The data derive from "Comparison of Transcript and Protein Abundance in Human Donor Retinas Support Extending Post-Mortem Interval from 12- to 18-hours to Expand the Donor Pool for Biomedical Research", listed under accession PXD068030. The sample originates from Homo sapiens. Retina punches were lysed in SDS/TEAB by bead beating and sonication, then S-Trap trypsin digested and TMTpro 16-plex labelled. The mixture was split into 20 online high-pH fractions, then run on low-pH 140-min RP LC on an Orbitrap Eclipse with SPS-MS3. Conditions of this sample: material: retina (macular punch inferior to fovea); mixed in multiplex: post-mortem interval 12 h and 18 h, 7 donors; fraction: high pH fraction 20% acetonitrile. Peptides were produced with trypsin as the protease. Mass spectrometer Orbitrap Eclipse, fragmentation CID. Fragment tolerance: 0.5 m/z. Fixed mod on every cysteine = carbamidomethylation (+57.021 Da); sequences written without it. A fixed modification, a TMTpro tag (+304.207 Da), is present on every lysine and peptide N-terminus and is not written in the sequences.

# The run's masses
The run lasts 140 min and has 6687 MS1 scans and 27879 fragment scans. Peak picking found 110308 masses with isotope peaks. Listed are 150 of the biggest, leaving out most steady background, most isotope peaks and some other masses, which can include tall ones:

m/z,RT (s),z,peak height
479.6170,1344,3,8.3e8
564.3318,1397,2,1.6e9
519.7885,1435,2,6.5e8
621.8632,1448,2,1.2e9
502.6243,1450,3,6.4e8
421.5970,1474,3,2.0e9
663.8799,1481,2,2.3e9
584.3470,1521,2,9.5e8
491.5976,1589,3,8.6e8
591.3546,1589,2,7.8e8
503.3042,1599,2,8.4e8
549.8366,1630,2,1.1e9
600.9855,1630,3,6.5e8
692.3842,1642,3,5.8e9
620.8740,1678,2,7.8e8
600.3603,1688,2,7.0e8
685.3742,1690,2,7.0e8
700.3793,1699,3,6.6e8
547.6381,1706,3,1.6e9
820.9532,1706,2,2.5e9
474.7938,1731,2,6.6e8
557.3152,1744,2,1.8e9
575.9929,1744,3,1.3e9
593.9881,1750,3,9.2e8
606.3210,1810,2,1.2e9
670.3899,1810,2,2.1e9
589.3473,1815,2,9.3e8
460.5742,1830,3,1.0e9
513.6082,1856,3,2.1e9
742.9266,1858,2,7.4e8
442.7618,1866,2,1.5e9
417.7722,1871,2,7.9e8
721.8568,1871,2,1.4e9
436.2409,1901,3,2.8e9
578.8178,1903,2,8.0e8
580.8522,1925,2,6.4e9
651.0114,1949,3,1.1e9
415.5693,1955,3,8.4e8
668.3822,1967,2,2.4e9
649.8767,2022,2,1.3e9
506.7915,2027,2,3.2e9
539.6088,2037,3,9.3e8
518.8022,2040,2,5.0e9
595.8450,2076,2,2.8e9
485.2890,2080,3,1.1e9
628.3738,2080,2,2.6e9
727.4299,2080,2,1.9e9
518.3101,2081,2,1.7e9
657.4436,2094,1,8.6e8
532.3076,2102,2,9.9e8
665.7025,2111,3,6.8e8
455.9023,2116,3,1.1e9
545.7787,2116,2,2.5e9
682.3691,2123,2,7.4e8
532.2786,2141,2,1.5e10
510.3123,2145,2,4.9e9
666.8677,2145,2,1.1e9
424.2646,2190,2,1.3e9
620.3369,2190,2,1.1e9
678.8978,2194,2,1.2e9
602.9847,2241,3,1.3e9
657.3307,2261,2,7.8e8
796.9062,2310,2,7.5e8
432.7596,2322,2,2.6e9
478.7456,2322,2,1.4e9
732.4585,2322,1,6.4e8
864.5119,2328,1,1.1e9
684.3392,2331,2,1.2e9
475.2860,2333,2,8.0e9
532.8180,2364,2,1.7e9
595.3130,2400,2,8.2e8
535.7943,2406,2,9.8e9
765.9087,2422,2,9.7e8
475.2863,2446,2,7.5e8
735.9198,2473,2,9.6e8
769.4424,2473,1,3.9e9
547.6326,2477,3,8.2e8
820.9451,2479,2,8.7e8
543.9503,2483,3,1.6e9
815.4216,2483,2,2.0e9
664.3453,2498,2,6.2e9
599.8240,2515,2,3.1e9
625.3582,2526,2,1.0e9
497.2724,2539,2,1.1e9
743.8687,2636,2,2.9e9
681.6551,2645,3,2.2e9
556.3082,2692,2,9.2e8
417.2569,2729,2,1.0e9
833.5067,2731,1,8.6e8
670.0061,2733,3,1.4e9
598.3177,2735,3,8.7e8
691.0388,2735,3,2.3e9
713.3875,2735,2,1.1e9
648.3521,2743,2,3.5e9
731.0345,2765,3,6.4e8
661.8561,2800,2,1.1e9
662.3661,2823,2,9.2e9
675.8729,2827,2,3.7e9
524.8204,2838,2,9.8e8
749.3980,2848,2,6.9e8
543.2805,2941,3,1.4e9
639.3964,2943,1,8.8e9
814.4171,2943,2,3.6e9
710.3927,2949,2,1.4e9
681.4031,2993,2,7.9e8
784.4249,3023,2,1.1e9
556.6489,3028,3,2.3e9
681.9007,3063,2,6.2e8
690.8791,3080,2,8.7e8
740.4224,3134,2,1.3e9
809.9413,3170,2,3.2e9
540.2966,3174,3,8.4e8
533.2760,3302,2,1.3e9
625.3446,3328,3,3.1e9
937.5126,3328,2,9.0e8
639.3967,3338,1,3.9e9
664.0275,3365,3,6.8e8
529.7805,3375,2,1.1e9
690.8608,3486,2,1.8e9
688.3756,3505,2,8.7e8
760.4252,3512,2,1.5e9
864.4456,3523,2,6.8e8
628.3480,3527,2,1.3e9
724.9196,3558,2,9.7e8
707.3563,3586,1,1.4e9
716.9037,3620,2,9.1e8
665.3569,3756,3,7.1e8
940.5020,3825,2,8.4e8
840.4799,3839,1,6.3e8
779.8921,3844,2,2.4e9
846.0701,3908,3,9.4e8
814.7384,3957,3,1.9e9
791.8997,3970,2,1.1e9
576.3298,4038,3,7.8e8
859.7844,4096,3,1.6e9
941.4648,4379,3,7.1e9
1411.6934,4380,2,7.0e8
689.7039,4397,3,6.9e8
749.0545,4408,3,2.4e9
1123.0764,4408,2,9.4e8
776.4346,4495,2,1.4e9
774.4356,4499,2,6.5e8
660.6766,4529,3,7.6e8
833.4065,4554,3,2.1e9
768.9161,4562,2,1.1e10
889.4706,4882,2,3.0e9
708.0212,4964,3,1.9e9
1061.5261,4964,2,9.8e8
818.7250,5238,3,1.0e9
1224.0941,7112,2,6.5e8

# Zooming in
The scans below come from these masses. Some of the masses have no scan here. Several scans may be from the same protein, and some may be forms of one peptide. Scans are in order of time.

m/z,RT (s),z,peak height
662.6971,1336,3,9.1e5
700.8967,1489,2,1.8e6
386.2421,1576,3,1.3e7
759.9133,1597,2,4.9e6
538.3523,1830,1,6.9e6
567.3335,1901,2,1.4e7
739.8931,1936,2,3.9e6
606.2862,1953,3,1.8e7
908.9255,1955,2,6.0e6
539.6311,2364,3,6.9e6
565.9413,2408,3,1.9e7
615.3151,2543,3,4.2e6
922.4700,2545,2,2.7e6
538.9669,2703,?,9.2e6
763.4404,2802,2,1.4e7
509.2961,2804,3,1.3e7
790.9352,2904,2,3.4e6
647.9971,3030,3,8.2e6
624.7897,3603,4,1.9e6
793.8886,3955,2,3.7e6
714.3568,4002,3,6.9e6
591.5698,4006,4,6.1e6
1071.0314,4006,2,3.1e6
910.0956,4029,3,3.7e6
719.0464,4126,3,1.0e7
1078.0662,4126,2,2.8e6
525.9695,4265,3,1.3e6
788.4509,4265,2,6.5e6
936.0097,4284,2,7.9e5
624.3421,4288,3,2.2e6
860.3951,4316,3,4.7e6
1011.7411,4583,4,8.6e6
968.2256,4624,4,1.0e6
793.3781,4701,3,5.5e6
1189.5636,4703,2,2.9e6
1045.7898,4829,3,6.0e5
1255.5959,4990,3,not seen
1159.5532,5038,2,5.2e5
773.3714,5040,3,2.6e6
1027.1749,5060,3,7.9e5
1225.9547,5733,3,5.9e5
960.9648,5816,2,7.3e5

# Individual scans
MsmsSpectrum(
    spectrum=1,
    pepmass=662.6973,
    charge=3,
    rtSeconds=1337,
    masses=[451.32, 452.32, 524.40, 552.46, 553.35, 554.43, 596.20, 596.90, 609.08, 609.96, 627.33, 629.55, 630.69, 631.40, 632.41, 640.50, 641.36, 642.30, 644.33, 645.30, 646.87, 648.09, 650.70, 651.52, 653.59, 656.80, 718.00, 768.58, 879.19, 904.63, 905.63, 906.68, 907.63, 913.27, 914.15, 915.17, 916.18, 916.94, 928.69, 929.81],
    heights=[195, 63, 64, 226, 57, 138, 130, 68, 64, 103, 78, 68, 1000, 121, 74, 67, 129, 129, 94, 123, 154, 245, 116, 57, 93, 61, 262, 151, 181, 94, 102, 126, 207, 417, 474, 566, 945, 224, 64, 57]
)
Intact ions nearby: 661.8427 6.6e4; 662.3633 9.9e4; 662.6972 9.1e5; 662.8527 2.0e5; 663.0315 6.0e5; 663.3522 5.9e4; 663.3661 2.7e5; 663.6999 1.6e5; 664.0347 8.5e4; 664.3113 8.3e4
Peak assignments:
y1	451.32
y2	552.46
y8 2+	554.43
b7 2+	524.40
b11 2+	718.00
b12 2+	768.58
precursor-H2O 3+	656.80
y1 iso1	452.32
y2 iso1	553.35
Sequence: RTESTPAGSENTK, probability 0.99
Source protein: P2Y purinoceptor 2 (P2RY2, P41231)

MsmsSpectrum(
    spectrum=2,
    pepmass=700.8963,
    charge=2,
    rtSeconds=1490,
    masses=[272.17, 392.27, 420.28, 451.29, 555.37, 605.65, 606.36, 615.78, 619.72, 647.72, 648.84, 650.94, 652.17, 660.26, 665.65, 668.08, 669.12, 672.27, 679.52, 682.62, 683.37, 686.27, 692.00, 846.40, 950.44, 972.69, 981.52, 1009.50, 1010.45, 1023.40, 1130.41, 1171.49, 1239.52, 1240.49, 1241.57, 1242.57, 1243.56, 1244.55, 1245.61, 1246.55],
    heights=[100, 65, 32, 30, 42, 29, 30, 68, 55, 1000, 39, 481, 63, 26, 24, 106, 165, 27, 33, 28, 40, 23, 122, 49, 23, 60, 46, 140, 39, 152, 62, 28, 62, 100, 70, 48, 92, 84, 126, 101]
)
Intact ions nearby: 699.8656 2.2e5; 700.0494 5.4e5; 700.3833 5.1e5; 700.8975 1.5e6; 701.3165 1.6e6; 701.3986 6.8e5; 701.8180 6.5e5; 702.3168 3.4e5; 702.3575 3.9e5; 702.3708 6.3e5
Peak assignments:
y5	555.37
y6	683.37
y10	1009.50
b1	392.27
b6	846.40
b8-NH3	1023.40
precursor-H2O 2+	692.00
y10 iso1	1010.45
Sequence: SPAASQPPVSR, probability 0.90
Source protein: 3',5'-cyclic-AMP phosphodiesterase 4B (PDE4B, Q07343)

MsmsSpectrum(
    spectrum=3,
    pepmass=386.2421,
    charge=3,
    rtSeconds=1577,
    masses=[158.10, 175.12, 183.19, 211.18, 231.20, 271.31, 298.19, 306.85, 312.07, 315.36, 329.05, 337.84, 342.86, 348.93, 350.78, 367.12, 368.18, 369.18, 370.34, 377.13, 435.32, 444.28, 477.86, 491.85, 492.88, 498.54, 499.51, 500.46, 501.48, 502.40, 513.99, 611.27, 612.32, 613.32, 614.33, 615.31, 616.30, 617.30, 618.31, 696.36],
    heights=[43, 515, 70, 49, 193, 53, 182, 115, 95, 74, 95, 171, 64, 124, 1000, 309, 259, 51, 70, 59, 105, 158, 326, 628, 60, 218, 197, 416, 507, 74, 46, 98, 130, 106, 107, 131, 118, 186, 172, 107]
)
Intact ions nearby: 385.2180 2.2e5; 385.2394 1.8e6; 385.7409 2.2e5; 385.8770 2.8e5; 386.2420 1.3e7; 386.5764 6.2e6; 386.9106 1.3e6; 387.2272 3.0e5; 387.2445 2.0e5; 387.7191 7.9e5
Peak assignments:
y1	175.12
y4	500.46
y6	696.36
y6 2+	348.93
b1 2+	231.20
b5 2+	435.32
b6 2+	491.85
y1-NH3	158.10
y3-H2O	367.12
Sequence: RPVDPIR, probability 0.90
Source protein: ATP-dependent RNA helicase SUPV3L1, mitochondrial (SUPV3L1, Q8IYB8)

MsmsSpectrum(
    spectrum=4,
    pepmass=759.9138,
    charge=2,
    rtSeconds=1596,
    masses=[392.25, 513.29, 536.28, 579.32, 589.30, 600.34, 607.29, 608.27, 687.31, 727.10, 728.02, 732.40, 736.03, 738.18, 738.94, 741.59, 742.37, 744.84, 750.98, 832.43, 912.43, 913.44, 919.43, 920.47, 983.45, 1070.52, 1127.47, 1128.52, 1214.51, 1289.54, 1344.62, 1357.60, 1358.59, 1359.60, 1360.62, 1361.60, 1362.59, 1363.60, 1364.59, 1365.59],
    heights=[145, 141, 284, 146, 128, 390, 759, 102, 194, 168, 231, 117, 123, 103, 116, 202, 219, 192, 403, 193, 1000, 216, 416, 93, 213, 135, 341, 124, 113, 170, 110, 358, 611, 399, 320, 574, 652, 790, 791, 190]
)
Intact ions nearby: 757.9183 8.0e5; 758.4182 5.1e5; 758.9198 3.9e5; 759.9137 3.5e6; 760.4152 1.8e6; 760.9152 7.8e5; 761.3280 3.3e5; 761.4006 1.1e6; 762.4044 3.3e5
Peak assignments:
y6	600.34
y7	687.31
y9	912.43
y10	983.45
y11	1070.52
y12	1127.47
b1	392.25
b3	536.28
b4	607.29
b6	832.43
b7	919.43
b12	1344.62
b4-H2O	589.30
b11-NH3	1214.51
a4	579.32
precursor-H2O 2+	750.98
b4 iso1	608.27
y9 iso1	913.44
b7 iso1	920.47
y12 iso1	1128.52
Sequence: SGSAPQSPGASIR, probability 0.99
Source protein: Neogenin (NEO1, Q92859)

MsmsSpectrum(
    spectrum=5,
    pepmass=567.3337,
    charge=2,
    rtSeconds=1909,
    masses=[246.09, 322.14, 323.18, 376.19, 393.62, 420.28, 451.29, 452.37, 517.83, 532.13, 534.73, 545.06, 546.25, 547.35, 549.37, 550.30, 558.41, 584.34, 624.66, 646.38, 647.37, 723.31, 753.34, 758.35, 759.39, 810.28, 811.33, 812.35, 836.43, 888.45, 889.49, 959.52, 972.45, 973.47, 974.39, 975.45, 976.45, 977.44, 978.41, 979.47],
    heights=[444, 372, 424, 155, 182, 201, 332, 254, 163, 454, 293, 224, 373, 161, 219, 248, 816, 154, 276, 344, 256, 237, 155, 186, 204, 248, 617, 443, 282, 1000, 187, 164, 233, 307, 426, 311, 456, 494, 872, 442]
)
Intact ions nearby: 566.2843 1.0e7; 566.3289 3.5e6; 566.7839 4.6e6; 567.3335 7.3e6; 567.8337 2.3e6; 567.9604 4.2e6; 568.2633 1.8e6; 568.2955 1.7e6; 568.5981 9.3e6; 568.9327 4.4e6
Peak assignments:
y2	246.09
y6 2+	323.18
y7	758.35
b1	376.19
b4	646.38
b5	759.39
b6	888.45
b7	959.52
precursor-H2O 2+	558.41
b6 iso1	889.49
Sequence: ANGVLEAR, probability 0.99
Source protein: Choline transporter-like protein 2 (SLC44A2, Q8IWA5)

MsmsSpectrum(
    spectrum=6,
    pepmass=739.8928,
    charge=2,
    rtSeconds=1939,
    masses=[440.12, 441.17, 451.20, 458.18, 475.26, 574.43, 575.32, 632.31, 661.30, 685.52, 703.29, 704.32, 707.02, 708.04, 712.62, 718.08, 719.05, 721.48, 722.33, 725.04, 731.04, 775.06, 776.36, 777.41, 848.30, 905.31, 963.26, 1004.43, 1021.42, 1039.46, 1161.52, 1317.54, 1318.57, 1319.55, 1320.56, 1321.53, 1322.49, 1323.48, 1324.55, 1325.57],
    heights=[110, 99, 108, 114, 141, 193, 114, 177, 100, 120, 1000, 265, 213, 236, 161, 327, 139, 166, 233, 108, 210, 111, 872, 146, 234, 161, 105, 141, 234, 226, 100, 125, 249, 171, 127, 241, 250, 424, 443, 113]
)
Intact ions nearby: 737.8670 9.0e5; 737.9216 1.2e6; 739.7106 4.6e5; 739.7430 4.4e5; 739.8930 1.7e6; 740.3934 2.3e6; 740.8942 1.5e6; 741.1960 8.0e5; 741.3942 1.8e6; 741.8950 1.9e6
Peak assignments:
y4	458.18
y7	703.29
y9	905.31
y10	1004.43
b2	475.26
b3	574.43
b4	661.30
b5	776.36
b8	1021.42
y4-H2O	440.12
precursor-H2O 2+	731.04
y7 iso1	704.32
b5 iso1	777.41
Sequence: GLVSDGTSPGER, probability 0.90
Source protein: SH2B adapter protein 1 (SH2B1, Q9NRF2)

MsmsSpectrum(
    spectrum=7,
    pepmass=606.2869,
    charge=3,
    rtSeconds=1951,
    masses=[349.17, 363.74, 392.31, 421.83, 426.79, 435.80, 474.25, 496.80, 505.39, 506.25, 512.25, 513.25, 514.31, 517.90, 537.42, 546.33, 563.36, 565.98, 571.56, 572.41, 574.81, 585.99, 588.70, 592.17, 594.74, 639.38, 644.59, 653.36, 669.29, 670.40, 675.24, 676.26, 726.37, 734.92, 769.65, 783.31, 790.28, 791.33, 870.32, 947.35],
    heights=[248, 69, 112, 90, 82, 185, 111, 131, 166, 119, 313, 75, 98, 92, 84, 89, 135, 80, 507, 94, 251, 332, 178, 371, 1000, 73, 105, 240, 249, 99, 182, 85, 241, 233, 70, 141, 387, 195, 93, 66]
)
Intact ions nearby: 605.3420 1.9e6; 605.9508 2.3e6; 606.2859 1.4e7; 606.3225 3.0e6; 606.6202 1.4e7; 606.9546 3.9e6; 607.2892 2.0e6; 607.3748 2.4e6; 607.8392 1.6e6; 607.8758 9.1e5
Peak assignments:
y3	349.17
y4	512.25
y5	675.24
y6	790.28
y7	947.35
y7 2+	474.25
y8 2+	517.90
y9 2+	546.33
y10 2+	574.81
b1	392.31
b4	669.29
b5	726.37
b5 2+	363.74
b6	783.31
b7	870.32
b7 2+	435.80
b8 2+	514.31
b9 2+	571.56
b10 2+	653.36
b11 2+	734.92
b7-H2O 2+	426.79
b8-H2O 2+	505.39
y4 iso1	513.25
b4 iso1	670.40
y5 iso1	676.26
y6 iso1	791.33
Sequence: SGGYGGSR(+0.98)DYYSSR, probability 0.90
Source protein: Cold-inducible RNA-binding protein (CIRBP, Q14011)

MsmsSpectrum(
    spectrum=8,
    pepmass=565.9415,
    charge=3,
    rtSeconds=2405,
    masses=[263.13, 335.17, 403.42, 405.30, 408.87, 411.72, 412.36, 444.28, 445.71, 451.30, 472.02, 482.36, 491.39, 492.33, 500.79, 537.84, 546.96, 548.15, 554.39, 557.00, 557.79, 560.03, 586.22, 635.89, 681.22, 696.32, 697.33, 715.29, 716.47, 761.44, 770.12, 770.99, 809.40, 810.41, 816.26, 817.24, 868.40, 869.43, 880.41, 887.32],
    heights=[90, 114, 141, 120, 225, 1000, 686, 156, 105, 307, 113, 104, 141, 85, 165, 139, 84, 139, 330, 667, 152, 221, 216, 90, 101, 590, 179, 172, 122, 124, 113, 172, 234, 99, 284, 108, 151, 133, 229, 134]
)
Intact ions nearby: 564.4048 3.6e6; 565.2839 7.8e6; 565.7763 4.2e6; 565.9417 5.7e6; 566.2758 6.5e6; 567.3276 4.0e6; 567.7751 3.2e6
Peak assignments:
y2	335.17
y4	586.22
y5	715.29
y6	816.26
y6 2+	408.87
y7	887.32
y7 2+	444.28
y8 2+	500.79
b3	696.32
b4	809.40
b5	880.41
b6 2+	491.39
b9 2+	681.22
b10 2+	761.44
b6-H2O 2+	482.36
b7-H2O 2+	546.96
precursor-H2O 3+	560.03
b3 iso1	697.33
b4 iso1	810.41
y6 iso1	817.24
Sequence: FDELATENHCR, probability 0.99
Source protein: Adenylate cyclase type 1 (ADCY1, Q08828)

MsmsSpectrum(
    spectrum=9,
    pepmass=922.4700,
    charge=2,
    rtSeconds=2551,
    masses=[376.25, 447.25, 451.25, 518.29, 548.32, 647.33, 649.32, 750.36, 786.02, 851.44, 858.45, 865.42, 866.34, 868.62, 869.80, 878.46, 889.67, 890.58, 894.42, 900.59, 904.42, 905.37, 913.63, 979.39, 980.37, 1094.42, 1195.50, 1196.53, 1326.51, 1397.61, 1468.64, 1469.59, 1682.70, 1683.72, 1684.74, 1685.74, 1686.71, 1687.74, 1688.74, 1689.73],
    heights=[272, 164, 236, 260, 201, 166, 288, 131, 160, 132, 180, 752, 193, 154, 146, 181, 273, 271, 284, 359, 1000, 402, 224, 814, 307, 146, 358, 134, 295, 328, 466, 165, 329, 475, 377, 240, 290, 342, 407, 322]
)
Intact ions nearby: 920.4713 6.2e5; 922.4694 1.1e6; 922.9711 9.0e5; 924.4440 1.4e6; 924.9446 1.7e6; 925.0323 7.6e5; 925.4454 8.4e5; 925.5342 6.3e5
Peak assignments:
y8	979.39
y9	1094.42
y10	1195.50
y11	1326.51
y12	1397.61
y13	1468.64
b1	376.25
b2	447.25
b3	518.29
b4	649.32
b5	750.36
y7 or b6	865.42
precursor-H2O 2+	913.63
y8 iso1	980.37
y10 iso1	1196.53
y13 iso1	1469.59
Sequence: AAAMTDNTNVNYVR, probability 0.99
Source protein: Carotenoid-cleaving dioxygenase, mitochondrial (BCO2, Q9BYV7)

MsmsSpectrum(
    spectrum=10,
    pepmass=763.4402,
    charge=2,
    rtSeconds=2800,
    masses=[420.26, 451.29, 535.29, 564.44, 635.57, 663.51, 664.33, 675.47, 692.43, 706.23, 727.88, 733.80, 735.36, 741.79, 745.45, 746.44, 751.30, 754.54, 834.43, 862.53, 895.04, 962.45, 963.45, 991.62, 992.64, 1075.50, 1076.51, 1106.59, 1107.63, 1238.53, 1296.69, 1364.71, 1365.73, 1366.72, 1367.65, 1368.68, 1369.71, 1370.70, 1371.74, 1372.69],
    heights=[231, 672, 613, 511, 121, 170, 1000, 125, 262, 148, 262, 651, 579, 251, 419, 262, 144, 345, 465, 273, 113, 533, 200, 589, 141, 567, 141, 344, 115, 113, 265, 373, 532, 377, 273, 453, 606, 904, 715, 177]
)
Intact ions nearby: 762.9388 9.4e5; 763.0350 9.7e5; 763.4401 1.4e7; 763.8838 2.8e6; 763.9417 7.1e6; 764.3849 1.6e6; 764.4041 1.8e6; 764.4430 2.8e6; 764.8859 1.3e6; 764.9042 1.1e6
Peak assignments:
y1	451.29
y2	564.44
y3	692.43
y5	862.53
y6	991.62
y7	1106.59
b1	420.26
b2	535.29
b3	664.33
b5	834.43
b6	962.45
b7	1075.50
y3-NH3	675.47
precursor-H2O 2+	754.54
b6 iso1	963.45
y6 iso1	992.64
b7 iso1	1076.51
y7 iso1	1107.63
Sequence: DDEVAQLK, probability 0.99
Source protein: L-lactate dehydrogenase B chain (LDHB, P07195)

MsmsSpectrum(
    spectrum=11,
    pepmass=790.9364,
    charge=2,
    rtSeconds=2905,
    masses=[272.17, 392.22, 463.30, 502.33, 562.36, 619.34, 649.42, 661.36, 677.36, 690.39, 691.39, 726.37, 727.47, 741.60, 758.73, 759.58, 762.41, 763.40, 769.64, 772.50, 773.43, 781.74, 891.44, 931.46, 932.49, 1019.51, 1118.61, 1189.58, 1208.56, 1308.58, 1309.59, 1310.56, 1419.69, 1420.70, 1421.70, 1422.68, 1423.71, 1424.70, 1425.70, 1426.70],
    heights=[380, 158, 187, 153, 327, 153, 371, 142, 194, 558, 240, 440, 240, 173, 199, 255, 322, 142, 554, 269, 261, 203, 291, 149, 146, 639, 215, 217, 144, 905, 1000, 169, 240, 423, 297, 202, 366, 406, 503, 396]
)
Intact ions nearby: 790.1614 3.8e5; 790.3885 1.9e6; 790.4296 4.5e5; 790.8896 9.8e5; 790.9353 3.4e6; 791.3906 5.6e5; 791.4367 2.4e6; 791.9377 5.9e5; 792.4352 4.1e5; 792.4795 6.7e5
Peak assignments:
y4	502.33
y7	891.44
y9	1019.51
y10	1118.61
y11	1189.58
b1	392.22
b2	463.30
b3	562.36
b4	619.34
b5	690.39
b9	1208.56
precursor-H2O 2+	781.74
b5 iso1	691.39
Sequence: SAVGAPYEEVVR, probability 0.99
Source protein: MAGUK p55 subfamily member 4 (MPP4, Q96JB8)

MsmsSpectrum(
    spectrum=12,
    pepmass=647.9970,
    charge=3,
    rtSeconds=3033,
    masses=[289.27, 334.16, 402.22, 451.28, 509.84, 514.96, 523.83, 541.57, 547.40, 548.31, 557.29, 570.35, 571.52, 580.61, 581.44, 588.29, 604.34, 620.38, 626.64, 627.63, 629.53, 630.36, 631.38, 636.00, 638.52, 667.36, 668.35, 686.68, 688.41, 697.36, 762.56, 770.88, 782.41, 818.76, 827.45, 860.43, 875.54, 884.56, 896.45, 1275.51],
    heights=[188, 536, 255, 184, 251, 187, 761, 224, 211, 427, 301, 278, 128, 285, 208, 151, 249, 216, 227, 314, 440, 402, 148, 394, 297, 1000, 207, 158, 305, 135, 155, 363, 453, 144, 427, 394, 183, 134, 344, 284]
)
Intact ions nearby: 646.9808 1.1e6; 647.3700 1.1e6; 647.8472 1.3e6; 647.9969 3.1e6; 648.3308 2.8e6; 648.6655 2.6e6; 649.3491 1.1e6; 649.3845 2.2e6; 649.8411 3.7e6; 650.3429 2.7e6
Peak assignments:
y2	289.27
y3	402.22
y5	570.35
y6	667.36
y6 2+	334.16
y7	782.41
y8	896.45
y9 2+	541.57
y11 2+	627.63
b4	688.41
b6	860.43
b7 2+	523.83
b8 2+	580.61
b9	1275.51
b9 2+	638.52
b10 2+	686.68
b12 2+	770.88
b13 2+	827.45
b14 2+	884.56
b7-H2O 2+	514.96
b9-H2O 2+	629.53
b14-H2O 2+	875.54
y5 iso1	571.52
y6 iso1	668.35
Sequence: TGPQN(+0.98)GWNDPPALNR, probability 0.95
Source protein: Protein transport protein Sec31A (SEC31A, O94979)

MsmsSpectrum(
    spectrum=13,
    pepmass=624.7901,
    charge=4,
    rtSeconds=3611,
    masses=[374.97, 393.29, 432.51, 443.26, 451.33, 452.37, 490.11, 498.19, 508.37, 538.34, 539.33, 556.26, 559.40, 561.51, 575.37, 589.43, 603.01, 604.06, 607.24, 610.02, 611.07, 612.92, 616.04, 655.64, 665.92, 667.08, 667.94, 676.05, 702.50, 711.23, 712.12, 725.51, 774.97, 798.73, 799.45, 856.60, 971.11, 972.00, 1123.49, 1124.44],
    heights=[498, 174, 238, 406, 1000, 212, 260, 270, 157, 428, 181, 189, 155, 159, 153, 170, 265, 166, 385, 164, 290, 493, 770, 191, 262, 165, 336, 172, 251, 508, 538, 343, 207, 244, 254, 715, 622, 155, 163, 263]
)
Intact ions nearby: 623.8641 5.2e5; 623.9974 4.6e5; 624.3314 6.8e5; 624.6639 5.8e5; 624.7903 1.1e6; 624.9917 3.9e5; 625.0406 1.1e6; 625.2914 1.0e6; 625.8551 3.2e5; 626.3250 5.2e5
Peak assignments:
y3	443.26
y4	556.26
y6 2+	393.29
y11 2+	665.92
b10 2+	725.51
b11 2+	798.73
b12 2+	856.60
b14 2+	971.11
b17 3+	774.97
y4-H2O	538.34
b2 or y12 3+	490.11
y4-H2O iso1	539.33
Sequence: GQYNFDHPDAFDNDLMHR, probability 0.99
Source protein: Uridine-cytidine kinase 1 (UCK1, Q9HA47)

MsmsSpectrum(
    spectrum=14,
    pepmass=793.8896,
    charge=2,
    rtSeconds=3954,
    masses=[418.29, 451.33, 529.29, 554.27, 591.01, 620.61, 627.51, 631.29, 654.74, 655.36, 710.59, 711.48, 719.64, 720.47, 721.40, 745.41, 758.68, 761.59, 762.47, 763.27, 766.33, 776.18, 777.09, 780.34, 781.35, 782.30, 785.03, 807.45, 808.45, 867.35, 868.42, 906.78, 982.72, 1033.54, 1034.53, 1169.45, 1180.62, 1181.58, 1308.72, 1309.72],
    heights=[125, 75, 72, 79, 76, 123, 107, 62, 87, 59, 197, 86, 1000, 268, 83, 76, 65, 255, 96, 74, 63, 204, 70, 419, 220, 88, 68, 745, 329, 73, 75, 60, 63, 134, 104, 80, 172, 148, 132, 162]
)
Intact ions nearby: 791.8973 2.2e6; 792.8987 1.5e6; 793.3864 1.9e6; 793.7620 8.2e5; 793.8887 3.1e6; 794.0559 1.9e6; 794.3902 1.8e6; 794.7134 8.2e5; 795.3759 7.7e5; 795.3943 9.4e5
Peak assignments:
y4	554.27
y6	780.34
y7	867.35
y10	1169.45
b1	418.29
b4	720.47
b5	807.45
b7	1033.54
b8	1180.62
b9	1308.72
precursor-H2O 2+	785.03
b4 iso1	721.40
y6 iso1	781.35
b5 iso1	808.45
b7 iso1	1034.53
b8 iso1	1181.58
Sequence: LSNTSPEFQEM, probability 0.99
Source protein: Phosphatidylinositol-3-phosphatase SAC1 (SACM1L, Q9NTJ5)

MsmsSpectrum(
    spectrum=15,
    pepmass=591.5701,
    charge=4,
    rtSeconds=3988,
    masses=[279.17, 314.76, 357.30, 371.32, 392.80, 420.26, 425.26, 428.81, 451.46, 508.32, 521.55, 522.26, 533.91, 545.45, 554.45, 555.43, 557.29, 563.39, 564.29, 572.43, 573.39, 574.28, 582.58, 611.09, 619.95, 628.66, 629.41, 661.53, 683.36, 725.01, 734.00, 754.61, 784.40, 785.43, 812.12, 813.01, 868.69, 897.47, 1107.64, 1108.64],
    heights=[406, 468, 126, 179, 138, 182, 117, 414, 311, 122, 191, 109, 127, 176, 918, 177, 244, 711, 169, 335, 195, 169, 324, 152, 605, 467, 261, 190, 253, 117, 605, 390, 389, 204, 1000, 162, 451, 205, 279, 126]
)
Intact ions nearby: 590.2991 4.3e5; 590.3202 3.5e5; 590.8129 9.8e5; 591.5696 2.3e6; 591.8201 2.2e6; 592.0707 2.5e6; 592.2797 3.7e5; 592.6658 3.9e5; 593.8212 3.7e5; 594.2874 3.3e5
Peak assignments:
y3	425.26
y5	683.36
y6	784.40
y6 2+	392.80
y7	897.47
y9	1107.64
y10 2+	611.09
y11 2+	661.53
y13 2+	754.61
y14 2+	812.12
y15 2+	868.69
b1	420.26
b2	557.29
b2 2+	279.17
b3 2+	314.76
b4 2+	371.32
b5 2+	428.81
b7 2+	522.26
b8 2+	572.43
b9 2+	628.66
b11 2+	734.00
y9-H2O 2+	545.45
b9-H2O 2+	619.95
b11-H2O 2+	725.01
y9 2+ or y4	554.45
y6 iso1	785.43
y9 iso1	1108.64
Sequence: DHAIDGETLPLLTEEHLR, probability 0.99
Source protein: Sterile alpha motif domain-containing protein 7 (SAMD7, Q7Z3H4)

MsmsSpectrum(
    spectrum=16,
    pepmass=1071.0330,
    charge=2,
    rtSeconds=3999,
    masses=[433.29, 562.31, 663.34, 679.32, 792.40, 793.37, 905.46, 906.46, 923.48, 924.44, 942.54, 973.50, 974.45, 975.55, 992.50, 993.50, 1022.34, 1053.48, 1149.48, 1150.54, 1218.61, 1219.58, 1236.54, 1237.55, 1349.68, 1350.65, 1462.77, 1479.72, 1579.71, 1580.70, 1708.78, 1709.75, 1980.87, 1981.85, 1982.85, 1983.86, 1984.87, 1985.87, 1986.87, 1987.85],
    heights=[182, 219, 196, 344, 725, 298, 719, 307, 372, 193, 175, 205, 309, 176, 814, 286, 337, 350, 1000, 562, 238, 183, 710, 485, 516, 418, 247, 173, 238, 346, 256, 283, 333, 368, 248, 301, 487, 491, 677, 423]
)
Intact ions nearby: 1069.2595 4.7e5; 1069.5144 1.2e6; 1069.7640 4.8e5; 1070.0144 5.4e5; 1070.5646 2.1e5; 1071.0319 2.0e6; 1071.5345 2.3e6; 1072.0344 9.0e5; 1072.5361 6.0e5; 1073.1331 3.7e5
Peak assignments:
y6	679.32
y8	923.48
y10	1149.48
y11	1236.54
y12	1349.68
y14	1579.71
y15	1708.78
b1	433.29
b2	562.31
b3	663.34
b5	905.46
b6	992.50
b8	1218.61
b10	1462.77
b6-H2O	974.45
y7 or b4	792.40
b5 iso1	906.46
y8 iso1	924.44
b6 iso1	993.50
y10 iso1	1150.54
y11 iso1	1237.55
y12 iso1	1350.65
y15 iso1	1709.75
Sequence: QETELSPEMISSGSWR, probability 0.99
Source protein: Phenylalanine--tRNA ligase alpha subunit (FARSA, Q9Y285)

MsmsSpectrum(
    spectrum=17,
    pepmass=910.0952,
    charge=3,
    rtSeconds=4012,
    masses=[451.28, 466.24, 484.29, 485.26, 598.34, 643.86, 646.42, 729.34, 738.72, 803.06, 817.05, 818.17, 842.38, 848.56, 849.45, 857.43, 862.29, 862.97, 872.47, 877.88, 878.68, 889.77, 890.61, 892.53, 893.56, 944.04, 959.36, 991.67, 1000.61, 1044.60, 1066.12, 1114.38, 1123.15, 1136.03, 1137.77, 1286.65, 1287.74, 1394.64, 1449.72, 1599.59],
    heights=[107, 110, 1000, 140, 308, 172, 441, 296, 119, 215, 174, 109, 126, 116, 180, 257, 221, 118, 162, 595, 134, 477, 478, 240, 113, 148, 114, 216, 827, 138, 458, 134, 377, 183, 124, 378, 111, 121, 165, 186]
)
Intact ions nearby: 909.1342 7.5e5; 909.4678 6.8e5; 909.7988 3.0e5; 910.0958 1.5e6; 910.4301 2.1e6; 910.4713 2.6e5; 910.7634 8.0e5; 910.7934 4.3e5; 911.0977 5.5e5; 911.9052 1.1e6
Peak assignments:
y4	484.29
y5	598.34
y6	729.34
y7	842.38
b3	646.42
b5	872.47
b9	1286.65
b9 2+	643.86
b10	1449.72
b13 2+	944.04
b14 2+	1000.61
b15 2+	1066.12
b16 2+	1123.15
y4-H2O	466.24
b14-H2O 2+	991.67
b12 2+ or y14-H2O 2+	862.29
y4 iso1	485.26
b9 iso1	1287.74
Sequence: NVQPEDEGIYNCYIMNPPDR, probability 0.90
Source protein: Sodium channel regulatory subunit beta-2 (SCN2B, O60939)

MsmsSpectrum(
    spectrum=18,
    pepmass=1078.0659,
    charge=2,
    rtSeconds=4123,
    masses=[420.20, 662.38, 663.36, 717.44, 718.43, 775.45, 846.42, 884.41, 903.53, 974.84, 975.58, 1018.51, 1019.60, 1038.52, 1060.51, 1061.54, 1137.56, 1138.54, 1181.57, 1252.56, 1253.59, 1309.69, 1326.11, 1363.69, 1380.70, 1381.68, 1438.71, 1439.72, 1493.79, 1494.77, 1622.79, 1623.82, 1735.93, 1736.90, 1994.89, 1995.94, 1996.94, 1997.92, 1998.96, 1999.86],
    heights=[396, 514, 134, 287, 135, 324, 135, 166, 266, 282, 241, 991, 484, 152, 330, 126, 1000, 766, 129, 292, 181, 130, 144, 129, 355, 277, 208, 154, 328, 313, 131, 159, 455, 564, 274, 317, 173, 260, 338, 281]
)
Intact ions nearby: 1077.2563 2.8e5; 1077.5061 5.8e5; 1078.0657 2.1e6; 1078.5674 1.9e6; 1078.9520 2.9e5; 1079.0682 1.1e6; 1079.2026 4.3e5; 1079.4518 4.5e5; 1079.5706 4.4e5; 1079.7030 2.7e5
Peak assignments:
y7	717.44
y8	846.42
y10	1137.56
y11	1252.56
y12	1380.70
y13	1493.79
y14	1622.79
y15	1735.93
b1	420.20
b3	662.38
b4	775.45
b5	903.53
b6	1018.51
b7	1181.57
b8	1309.69
b9	1438.71
y12-NH3	1363.69
b13-H2O	1736.90
b3 iso1	663.36
y7 iso1	718.43
b6 iso1	1019.60
y10 iso1	1138.54
y11 iso1	1253.59
y12 iso1	1381.68
b9 iso1	1439.72
y13 iso1	1494.77
y14 iso1	1623.82
Sequence: DLEIQDYQESGATLIR, probability 0.99
Source protein: Non-homologous end-joining factor 1 (NHEJ1, Q9H9Q4)

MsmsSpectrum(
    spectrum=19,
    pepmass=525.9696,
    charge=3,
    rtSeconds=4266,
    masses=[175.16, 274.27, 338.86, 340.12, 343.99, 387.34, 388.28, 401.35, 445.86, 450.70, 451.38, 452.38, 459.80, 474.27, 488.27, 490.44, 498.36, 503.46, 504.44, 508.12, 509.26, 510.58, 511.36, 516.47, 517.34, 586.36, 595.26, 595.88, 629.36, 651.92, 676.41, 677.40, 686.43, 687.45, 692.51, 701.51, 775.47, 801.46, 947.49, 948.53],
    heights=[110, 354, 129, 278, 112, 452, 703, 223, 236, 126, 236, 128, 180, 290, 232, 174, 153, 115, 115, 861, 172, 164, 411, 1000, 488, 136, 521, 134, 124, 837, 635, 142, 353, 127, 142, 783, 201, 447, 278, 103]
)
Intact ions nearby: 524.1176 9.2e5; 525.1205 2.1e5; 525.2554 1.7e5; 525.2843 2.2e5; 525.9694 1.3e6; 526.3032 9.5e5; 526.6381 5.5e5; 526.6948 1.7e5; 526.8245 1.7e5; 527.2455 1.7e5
Peak assignments:
y1	175.16
y2	274.27
y3	387.34
y4	516.47
y5	629.36
y6	686.43
y6 2+	343.99
y7	801.46
y7 2+	401.35
y8 2+	450.70
b3	676.41
b3 2+	338.86
b4	775.47
b4 2+	388.28
b5 2+	445.86
b6	947.49
b6 2+	474.27
b8 2+	595.26
b9 2+	651.92
b10 2+	701.51
y4-H2O	498.36
b8-H2O 2+	586.36
b10-H2O 2+	692.51
b3 iso1	677.40
y6 iso1	687.45
b6 iso1	948.53
Sequence: IEEVDGLELVR, probability 0.99
Source protein: Voltage-dependent calcium channel subunit alpha-2/delta-4 (CACNA2D4, Q7Z3S7)

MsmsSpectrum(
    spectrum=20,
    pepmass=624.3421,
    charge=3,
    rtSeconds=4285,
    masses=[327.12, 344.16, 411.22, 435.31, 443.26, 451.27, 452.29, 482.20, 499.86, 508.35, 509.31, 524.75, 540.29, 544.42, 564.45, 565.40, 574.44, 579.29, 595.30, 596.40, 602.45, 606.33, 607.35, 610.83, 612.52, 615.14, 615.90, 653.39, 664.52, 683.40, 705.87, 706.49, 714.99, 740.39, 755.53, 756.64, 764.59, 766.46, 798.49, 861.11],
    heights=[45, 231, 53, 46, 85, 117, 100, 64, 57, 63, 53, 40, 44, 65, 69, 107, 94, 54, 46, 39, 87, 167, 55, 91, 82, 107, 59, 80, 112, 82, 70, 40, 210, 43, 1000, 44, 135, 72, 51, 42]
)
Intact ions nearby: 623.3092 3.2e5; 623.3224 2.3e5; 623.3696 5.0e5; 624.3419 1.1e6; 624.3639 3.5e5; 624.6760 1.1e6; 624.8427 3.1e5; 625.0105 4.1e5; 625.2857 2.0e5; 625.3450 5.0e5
Peak assignments:
y3	344.16
y4	443.26
y5	544.42
b3	602.45
b5	798.49
b7 2+	499.86
b8 2+	564.45
b10 2+	664.52
b11 2+	714.99
b12 2+	764.59
y3-NH3	327.12
b11-H2O 2+	705.87
b12-H2O 2+	755.53
a3	574.44
Sequence: LIAPVAEEEATVPNN, probability 0.90
Source protein: L-lactate dehydrogenase B chain (LDHB, P07195)

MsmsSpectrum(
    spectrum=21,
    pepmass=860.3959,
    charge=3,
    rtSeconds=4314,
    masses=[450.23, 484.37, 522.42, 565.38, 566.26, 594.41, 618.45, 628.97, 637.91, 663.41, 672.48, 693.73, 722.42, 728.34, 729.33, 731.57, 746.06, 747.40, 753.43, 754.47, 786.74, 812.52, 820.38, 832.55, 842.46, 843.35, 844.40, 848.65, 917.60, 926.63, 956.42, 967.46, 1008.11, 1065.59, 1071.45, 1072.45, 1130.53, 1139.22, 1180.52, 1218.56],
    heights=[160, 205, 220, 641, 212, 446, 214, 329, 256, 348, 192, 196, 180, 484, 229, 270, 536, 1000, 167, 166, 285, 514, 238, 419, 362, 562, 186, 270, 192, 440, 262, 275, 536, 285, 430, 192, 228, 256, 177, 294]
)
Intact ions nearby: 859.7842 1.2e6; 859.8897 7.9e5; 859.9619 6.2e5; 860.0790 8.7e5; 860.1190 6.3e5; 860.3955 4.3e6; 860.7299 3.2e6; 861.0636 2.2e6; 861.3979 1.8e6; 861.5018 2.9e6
Peak assignments:
y3	450.23
y4	565.38
y5	728.34
y6	843.35
y7	956.42
y8	1071.45
y9	1218.56
b5	820.38
b6	967.46
b6 2+	484.37
b7	1130.53
b8 2+	594.41
b9 2+	637.91
b12 2+	812.52
b14 2+	926.63
b15 2+	1008.11
b16 2+	1065.59
b17 2+	1139.22
b9-H2O 2+	628.97
b10-H2O 2+	672.48
b11-H2O 2+	746.06
b14-H2O 2+	917.60
a4	663.41
y4 iso1	566.26
y5 iso1	729.33
y6 iso1	844.40
y8 iso1	1072.45
Sequence: R(+0.98)SAAEM(+15.99)YGSSFDLDYDFQR, probability 0.90
Source protein: Isoform C1 of Heterogeneous nuclear ribonucleoproteins C1/C2 (HNRNPC, P07910-2)

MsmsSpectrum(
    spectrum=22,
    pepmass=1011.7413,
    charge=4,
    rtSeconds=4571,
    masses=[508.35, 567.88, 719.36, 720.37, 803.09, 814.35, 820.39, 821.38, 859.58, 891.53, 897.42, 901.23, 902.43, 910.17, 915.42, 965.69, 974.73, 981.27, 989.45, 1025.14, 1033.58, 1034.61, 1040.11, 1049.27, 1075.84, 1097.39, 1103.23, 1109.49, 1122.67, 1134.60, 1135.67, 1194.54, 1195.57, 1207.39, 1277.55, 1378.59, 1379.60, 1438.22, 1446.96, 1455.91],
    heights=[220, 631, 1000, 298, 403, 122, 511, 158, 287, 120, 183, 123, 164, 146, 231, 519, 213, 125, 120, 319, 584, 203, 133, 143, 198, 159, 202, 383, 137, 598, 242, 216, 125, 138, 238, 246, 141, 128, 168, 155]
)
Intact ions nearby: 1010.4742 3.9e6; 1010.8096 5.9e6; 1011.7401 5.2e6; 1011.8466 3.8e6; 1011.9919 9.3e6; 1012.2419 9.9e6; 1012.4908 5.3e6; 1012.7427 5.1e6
Peak assignments:
y7	719.36
y8	820.39
y9	891.53
y12	1194.54
b8	1033.58
b9	1134.60
b9 2+	567.88
b14 2+	803.09
b15 2+	859.58
b16 2+	910.17
b17 2+	974.73
b18 2+	1025.14
y10-NH3	989.45
b7-H2O	902.43
y7 iso1	720.37
y8 iso1	821.38
b8 iso1	1034.61
b9 iso1	1135.67
y12 iso1	1195.57
Sequence: SPAGTTTLTPSSQALTETPTSSDWQSTDATPTLTNSS, probability 0.60; else something else, probability 0.40
Source protein: Glycogen synthase kinase-3 alpha (GSK3A, P49840), if the peptide is right

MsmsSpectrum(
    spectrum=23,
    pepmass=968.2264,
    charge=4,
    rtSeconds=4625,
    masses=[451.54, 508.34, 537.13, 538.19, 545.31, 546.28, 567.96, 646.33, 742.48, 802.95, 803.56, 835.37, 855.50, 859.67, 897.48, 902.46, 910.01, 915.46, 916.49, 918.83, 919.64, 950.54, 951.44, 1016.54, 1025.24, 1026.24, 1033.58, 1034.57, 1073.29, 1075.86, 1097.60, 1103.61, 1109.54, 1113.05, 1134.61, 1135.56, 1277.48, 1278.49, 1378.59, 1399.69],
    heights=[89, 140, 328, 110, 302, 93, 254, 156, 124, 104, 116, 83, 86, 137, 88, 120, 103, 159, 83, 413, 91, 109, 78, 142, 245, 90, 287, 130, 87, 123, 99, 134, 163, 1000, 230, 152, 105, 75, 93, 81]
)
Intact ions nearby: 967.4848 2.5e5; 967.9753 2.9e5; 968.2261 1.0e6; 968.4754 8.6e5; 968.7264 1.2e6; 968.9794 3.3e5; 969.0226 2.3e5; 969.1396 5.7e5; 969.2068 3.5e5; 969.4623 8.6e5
Peak assignments:
y5	545.31
y6	646.33
b8	1033.58
b9	1134.61
b15 2+	859.67
b18 2+	1025.24
y9-H2O	915.46
b7-H2O	902.46
y5 iso1	546.28
y9-H2O iso1	916.49
b8 iso1	1034.57
b9 iso1	1135.56
Sequence: SPAGTTTLTPSSQALTETPTSSDWQSTDATPTLTN, probability 0.60; else something else, probability 0.40
Source protein: Glycogen synthase kinase-3 alpha (GSK3A, P49840), if the peptide is right

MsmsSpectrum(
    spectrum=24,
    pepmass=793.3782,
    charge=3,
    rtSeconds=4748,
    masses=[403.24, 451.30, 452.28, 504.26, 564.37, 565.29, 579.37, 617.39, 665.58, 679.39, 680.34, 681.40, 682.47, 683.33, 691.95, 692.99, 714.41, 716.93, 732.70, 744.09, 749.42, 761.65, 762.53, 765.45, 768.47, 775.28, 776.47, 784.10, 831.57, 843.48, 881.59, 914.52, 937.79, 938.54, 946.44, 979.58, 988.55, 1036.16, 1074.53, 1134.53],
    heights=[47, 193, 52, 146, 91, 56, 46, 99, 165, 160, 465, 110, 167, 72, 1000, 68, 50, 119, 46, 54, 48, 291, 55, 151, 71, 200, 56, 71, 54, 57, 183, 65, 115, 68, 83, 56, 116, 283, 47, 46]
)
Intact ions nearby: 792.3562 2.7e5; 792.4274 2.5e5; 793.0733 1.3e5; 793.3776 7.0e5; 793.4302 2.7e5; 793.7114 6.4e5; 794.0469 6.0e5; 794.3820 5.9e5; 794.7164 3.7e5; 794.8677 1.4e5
Peak assignments:
y3	403.24
y4	504.26
y5	617.39
y7	831.57
y8	946.44
y14 2+	768.47
b3	714.41
b4	843.48
b5	914.52
b10 2+	716.93
b13 2+	881.59
b14 2+	937.79
b15 2+	988.55
b11-H2O 2+	765.45
b15-H2O 2+	979.58
b16-H2O 2+	1036.16
Sequence: FYVEACDDGADDVLTIDR, probability 0.90
Source protein: Phosphatidylinositol-3-phosphatase SAC1 (SACM1L, Q9NTJ5)

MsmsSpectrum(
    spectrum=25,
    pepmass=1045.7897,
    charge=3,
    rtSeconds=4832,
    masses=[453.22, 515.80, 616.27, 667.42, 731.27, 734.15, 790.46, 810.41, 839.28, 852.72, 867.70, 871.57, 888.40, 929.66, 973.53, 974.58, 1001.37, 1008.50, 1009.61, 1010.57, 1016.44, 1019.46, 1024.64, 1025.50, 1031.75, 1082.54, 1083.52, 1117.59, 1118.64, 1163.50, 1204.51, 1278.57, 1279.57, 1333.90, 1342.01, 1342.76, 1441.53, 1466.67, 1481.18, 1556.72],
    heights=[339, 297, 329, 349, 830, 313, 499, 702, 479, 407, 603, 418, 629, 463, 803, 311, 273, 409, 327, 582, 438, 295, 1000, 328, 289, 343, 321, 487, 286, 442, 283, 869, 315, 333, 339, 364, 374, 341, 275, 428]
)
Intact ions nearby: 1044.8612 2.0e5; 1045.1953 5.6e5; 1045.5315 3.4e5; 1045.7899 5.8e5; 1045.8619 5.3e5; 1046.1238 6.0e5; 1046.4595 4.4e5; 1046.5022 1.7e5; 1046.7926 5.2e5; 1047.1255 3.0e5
Peak assignments:
y3	453.22
y4	616.27
y5	731.27
y6	888.40
y7	1016.44
y8	1163.50
y9	1278.57
y10	1441.53
y11	1556.72
b5	810.41
b6	973.53
b7 2+	515.80
b8	1117.59
b9	1204.51
b11	1466.67
b11 2+	734.15
b12 2+	790.46
b14 2+	929.66
b20 2+	1342.01
b22 2+	1481.18
y15-NH3 2+ or y15-H2O 2+	1001.37
b6 iso1	974.58
b8 iso1	1118.64
y9 iso1	1279.57
Sequence: SAAEM(+15.99)YGSSFDLDYDFQR(+0.98)DYYDR, probability 0.99
Source protein: Isoform C1 of Heterogeneous nuclear ribonucleoproteins C1/C2 (HNRNPC, P07910-2)

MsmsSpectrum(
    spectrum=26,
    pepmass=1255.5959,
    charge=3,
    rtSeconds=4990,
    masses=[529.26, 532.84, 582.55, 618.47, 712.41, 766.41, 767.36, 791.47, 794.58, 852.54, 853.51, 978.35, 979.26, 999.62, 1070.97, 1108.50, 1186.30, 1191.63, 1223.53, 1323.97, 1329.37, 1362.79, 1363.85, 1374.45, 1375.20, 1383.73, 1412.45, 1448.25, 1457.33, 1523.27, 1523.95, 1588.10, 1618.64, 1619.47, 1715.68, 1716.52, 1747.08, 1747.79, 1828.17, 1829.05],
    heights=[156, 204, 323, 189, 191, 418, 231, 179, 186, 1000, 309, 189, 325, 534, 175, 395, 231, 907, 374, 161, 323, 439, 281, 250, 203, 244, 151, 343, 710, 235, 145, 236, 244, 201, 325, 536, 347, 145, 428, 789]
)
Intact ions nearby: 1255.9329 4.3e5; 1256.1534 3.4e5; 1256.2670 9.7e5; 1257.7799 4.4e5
Peak assignments:
y5	529.26
y8	852.54
y9	999.62
y16	1715.68
y25 2+	1329.37
y29 2+	1523.27
y30 2+	1588.10
b5	791.47
b7	979.26
b8	1108.50
b24 2+	1383.73
b25 2+	1457.33
b28 2+	1618.64
b31 2+	1747.08
b24-H2O 2+	1374.45
b25-H2O 2+	1448.25
y18-H2O 2+ or y18-NH3 2+	978.35
b9 or y23 2+	1223.53
y8 iso1	853.51
Sequence: ASQEASTEDPSGEQAQEEDQADSAFPLLSLGPR, probability 0.90
Source protein: Phosphatidylinositol 3,4,5-trisphosphate-dependent Rac exchanger 1 protein (PREX1, Q8TCU6)

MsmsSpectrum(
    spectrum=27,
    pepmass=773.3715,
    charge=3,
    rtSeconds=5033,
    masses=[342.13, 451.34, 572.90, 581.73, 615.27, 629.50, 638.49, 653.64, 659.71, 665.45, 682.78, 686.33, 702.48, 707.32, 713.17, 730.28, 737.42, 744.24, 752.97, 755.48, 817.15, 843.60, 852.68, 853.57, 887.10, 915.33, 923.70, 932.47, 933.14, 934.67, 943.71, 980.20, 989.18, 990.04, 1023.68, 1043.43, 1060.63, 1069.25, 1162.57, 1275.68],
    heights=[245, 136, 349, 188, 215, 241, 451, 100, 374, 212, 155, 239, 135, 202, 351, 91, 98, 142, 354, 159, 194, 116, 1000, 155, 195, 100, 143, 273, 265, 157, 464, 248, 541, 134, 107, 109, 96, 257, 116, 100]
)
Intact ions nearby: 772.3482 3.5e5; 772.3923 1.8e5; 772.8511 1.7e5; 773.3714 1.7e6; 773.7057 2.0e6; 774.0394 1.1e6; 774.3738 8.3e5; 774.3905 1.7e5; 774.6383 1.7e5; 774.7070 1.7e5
Peak assignments:
y2	342.13
y4	615.27
y5	686.33
y7	915.33
y8	1043.43
b8	1162.57
b8 2+	581.73
b9	1275.68
b9 2+	638.49
b10 2+	702.48
b11 2+	752.97
b12 2+	817.15
b13 2+	852.68
b14 2+	932.47
b15 2+	989.18
b16 2+	1069.25
b8-H2O 2+	572.90
b9-H2O 2+	629.50
b13-H2O 2+	843.60
b14-H2O 2+	923.70
b15-H2O 2+	980.20
Sequence: LENEGDSLLQTQACLCY, probability 0.90
Source protein: Protein transport protein Sec31A (SEC31A, O94979)

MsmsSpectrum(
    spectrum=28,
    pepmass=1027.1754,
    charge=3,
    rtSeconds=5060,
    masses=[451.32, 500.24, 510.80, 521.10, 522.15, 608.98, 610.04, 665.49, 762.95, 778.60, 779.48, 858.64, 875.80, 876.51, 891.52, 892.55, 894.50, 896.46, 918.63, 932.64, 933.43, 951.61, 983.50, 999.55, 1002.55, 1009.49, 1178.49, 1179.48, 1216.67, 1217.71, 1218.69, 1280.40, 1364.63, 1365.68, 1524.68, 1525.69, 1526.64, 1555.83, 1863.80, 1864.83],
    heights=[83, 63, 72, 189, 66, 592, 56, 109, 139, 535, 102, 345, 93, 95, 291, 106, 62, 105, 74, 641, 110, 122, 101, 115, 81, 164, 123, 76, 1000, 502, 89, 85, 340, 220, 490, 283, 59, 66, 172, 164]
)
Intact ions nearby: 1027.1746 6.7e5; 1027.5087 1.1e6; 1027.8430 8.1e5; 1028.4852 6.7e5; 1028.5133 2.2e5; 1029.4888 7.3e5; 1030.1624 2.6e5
Peak assignments:
y1	451.32
y5	891.52
y6 2+	510.80
y8	1216.67
y8 2+	608.98
y9 2+	665.49
y11	1555.83
y11 2+	778.60
y12 2+	858.64
y13 2+	951.61
b9	1178.49
b10	1364.63
b11	1524.68
b11 2+	762.95
b13 2+	875.80
b14	1863.80
b14 2+	932.64
y6-H2O	1002.55
y5 iso1	892.55
b9 iso1	1179.48
y8 iso1	1217.71
b10 iso1	1365.68
b11 iso1	1525.69
b14 iso1	1864.83
Sequence: LDSEEGDGAWCPEIPVEPDDLK, probability 0.90
Source protein: Discoidin domain-containing receptor 2 (DDR2, Q16832)

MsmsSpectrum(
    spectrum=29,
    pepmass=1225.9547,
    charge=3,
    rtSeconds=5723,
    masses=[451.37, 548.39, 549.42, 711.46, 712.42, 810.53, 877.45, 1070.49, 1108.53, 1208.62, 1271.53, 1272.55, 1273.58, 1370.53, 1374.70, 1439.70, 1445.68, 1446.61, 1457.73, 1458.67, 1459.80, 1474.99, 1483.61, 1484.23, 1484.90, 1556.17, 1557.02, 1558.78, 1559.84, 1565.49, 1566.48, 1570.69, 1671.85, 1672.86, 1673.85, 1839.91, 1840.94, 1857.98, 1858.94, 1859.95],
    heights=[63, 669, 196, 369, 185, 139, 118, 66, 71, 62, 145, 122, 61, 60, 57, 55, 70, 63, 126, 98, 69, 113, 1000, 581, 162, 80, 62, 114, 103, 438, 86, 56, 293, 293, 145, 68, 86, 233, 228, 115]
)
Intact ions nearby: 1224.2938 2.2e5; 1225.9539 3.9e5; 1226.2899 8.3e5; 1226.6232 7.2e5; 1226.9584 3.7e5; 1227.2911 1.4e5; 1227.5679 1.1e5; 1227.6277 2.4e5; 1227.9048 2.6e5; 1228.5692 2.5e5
Peak assignments:
y1	451.37
y2	548.39
y3	711.46
y4	810.53
y24 2+	1457.73
b5	877.45
b10	1374.70
b11	1445.68
b12	1558.78
b13	1671.85
b15	1857.98
b25 2+	1483.61
b15-H2O	1839.91
b15-NH3	1840.94
y2 iso1	549.42
y3 iso1	712.42
b11 iso1	1446.61
b12 iso1	1559.84
b13 iso1	1672.86
b15 iso1	1858.94
Sequence: DVNEDPGEDVALLSVSFEDTEATQVYPK, probability 0.90
Source protein: BRISC and BRCA1-A complex member 2 (BABAM2, Q9NXR7)

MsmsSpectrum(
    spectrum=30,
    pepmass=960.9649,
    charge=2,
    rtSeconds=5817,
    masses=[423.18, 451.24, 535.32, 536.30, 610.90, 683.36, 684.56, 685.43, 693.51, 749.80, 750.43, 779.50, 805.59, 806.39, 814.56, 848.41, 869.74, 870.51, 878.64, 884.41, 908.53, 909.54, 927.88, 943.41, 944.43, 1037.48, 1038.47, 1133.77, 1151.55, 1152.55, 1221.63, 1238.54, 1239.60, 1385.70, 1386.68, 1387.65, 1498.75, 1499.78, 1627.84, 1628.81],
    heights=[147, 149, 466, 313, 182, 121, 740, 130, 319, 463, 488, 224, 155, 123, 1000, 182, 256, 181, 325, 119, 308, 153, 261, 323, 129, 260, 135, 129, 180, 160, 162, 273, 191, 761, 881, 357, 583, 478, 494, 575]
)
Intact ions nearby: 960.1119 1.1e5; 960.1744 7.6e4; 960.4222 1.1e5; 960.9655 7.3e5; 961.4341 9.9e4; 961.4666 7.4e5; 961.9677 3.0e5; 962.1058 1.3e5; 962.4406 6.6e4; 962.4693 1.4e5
Peak assignments:
y3	423.18
y5	683.36
y7	884.41
y11	1386.68
b2	535.32
b4	779.50
b5	908.53
b6	1037.48
b7	1151.55
b8	1238.54
b9	1385.70
b10	1498.75
b11	1627.84
b8-NH3	1221.63
b5 iso1	909.54
b6 iso1	1038.47
b7 iso1	1152.55
b8 iso1	1239.60
y11 iso1	1387.65
b10 iso1	1499.78
b11 iso1	1628.81
Sequence: TEPFEENSFLEQF, probability 0.99
Source protein: Non-homologous end-joining factor 1 (NHEJ1, Q9H9Q4)

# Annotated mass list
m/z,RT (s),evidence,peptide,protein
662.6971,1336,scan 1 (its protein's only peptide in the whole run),RTESTPAGSENTK,P2RY2 (rests on one peptide)
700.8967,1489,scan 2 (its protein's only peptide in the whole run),SPAASQPPVSR,PDE4B (rests on one peptide)
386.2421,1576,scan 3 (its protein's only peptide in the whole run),RPVDPIR,SUPV3L1 (rests on one peptide)
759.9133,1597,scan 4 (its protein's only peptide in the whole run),SGSAPQSPGASIR,NEO1 (rests on one peptide)
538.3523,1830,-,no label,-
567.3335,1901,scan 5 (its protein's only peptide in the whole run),ANGVLEAR,SLC44A2 (rests on one peptide)
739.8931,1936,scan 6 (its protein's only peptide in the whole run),GLVSDGTSPGER,SH2B1 (rests on one peptide)
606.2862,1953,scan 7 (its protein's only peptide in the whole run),SGGYGGSR(+0.98)DYYSSR,CIRBP (rests on one peptide)
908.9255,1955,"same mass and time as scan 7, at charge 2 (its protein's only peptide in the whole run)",SGGYGGSR(+0.98)DYYSSR,CIRBP (rests on one peptide)
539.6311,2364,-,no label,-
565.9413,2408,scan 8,FDELATENHCR,ADCY1
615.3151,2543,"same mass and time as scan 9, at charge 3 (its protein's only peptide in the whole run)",AAAMTDNTNVNYVR,BCO2 (rests on one peptide)
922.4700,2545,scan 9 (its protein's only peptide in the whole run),AAAMTDNTNVNYVR,BCO2 (rests on one peptide)
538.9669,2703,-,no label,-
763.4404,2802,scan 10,DDEVAQLK,LDHB
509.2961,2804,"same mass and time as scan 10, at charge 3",DDEVAQLK,LDHB
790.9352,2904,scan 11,SAVGAPYEEVVR,MPP4
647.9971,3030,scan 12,TGPQN(+0.98)GWNDPPALNR,SEC31A
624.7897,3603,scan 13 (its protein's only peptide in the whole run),GQYNFDHPDAFDNDLMHR,UCK1 (rests on one peptide)
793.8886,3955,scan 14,LSNTSPEFQEM,SACM1L
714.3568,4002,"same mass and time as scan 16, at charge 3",QETELSPEMISSGSWR,FARSA
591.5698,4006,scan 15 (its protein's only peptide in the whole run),DHAIDGETLPLLTEEHLR,SAMD7 (rests on one peptide)
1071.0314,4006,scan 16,QETELSPEMISSGSWR,FARSA
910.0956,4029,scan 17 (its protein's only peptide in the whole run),NVQPEDEGIYNCYIMNPPDR,SCN2B (rests on one peptide)
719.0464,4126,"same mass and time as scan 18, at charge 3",DLEIQDYQESGATLIR,NHEJ1
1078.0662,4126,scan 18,DLEIQDYQESGATLIR,NHEJ1
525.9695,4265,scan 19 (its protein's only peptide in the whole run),IEEVDGLELVR,CACNA2D4 (rests on one peptide)
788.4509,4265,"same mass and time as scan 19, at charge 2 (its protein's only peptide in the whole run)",IEEVDGLELVR,CACNA2D4 (rests on one peptide)
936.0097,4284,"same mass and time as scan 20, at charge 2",LIAPVAEEEATVPNN,LDHB
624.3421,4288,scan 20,LIAPVAEEEATVPNN,LDHB
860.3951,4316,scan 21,R(+0.98)SAAEM(+15.99)YGSSFDLDYDFQR,HNRNPC
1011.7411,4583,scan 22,SPAGTTTLTPSSQALTETPTSSDWQSTDATPTLTNSS (uncertain),"GSK3A, if the peptide is right"
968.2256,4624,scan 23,SPAGTTTLTPSSQALTETPTSSDWQSTDATPTLTN (uncertain),"GSK3A, if the peptide is right"
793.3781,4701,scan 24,FYVEACDDGADDVLTIDR,SACM1L
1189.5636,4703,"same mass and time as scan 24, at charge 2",FYVEACDDGADDVLTIDR,SACM1L
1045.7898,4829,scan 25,SAAEM(+15.99)YGSSFDLDYDFQR(+0.98)DYYDR,HNRNPC
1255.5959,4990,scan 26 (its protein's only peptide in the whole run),ASQEASTEDPSGEQAQEEDQADSAFPLLSLGPR,PREX1 (rests on one peptide)
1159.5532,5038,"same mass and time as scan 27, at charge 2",LENEGDSLLQTQACLCY,SEC31A
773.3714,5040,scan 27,LENEGDSLLQTQACLCY,SEC31A
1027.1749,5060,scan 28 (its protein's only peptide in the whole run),LDSEEGDGAWCPEIPVEPDDLK,DDR2 (rests on one peptide)
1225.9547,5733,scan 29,DVNEDPGEDVALLSVSFEDTEATQVYPK,BABAM2
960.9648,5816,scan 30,TEPFEENSFLEQF,NHEJ1

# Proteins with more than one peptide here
- Scans 10 and 20: 2 peptides of L-lactate dehydrogenase B chain (LDHB, P07195). These scans cover residues 8-22 and 311-318 of its 334 residues.
- Scans 12 and 27: 2 peptides of Protein transport protein Sec31A (SEC31A, O94979). These scans cover residues 676-692 and 989-1003 of its 1220 residues.
- Scans 14 and 24: 2 peptides of Phosphatidylinositol-3-phosphatase SAC1 (SACM1L, Q9NTJ5). These scans cover residues 18-35 and 146-156 of its 587 residues.
- Scans 18 and 30: 2 peptides of Non-homologous end-joining factor 1 (NHEJ1, Q9H9Q4). These scans cover residues 161-176 and 181-193 of its 299 residues.
- Scans 21 and 25: 2 peptides of Isoform C1 of Heterogeneous nuclear ribonucleoproteins C1/C2 (HNRNPC, P07910-2). These scans cover residues 99-122 of its 293 residues.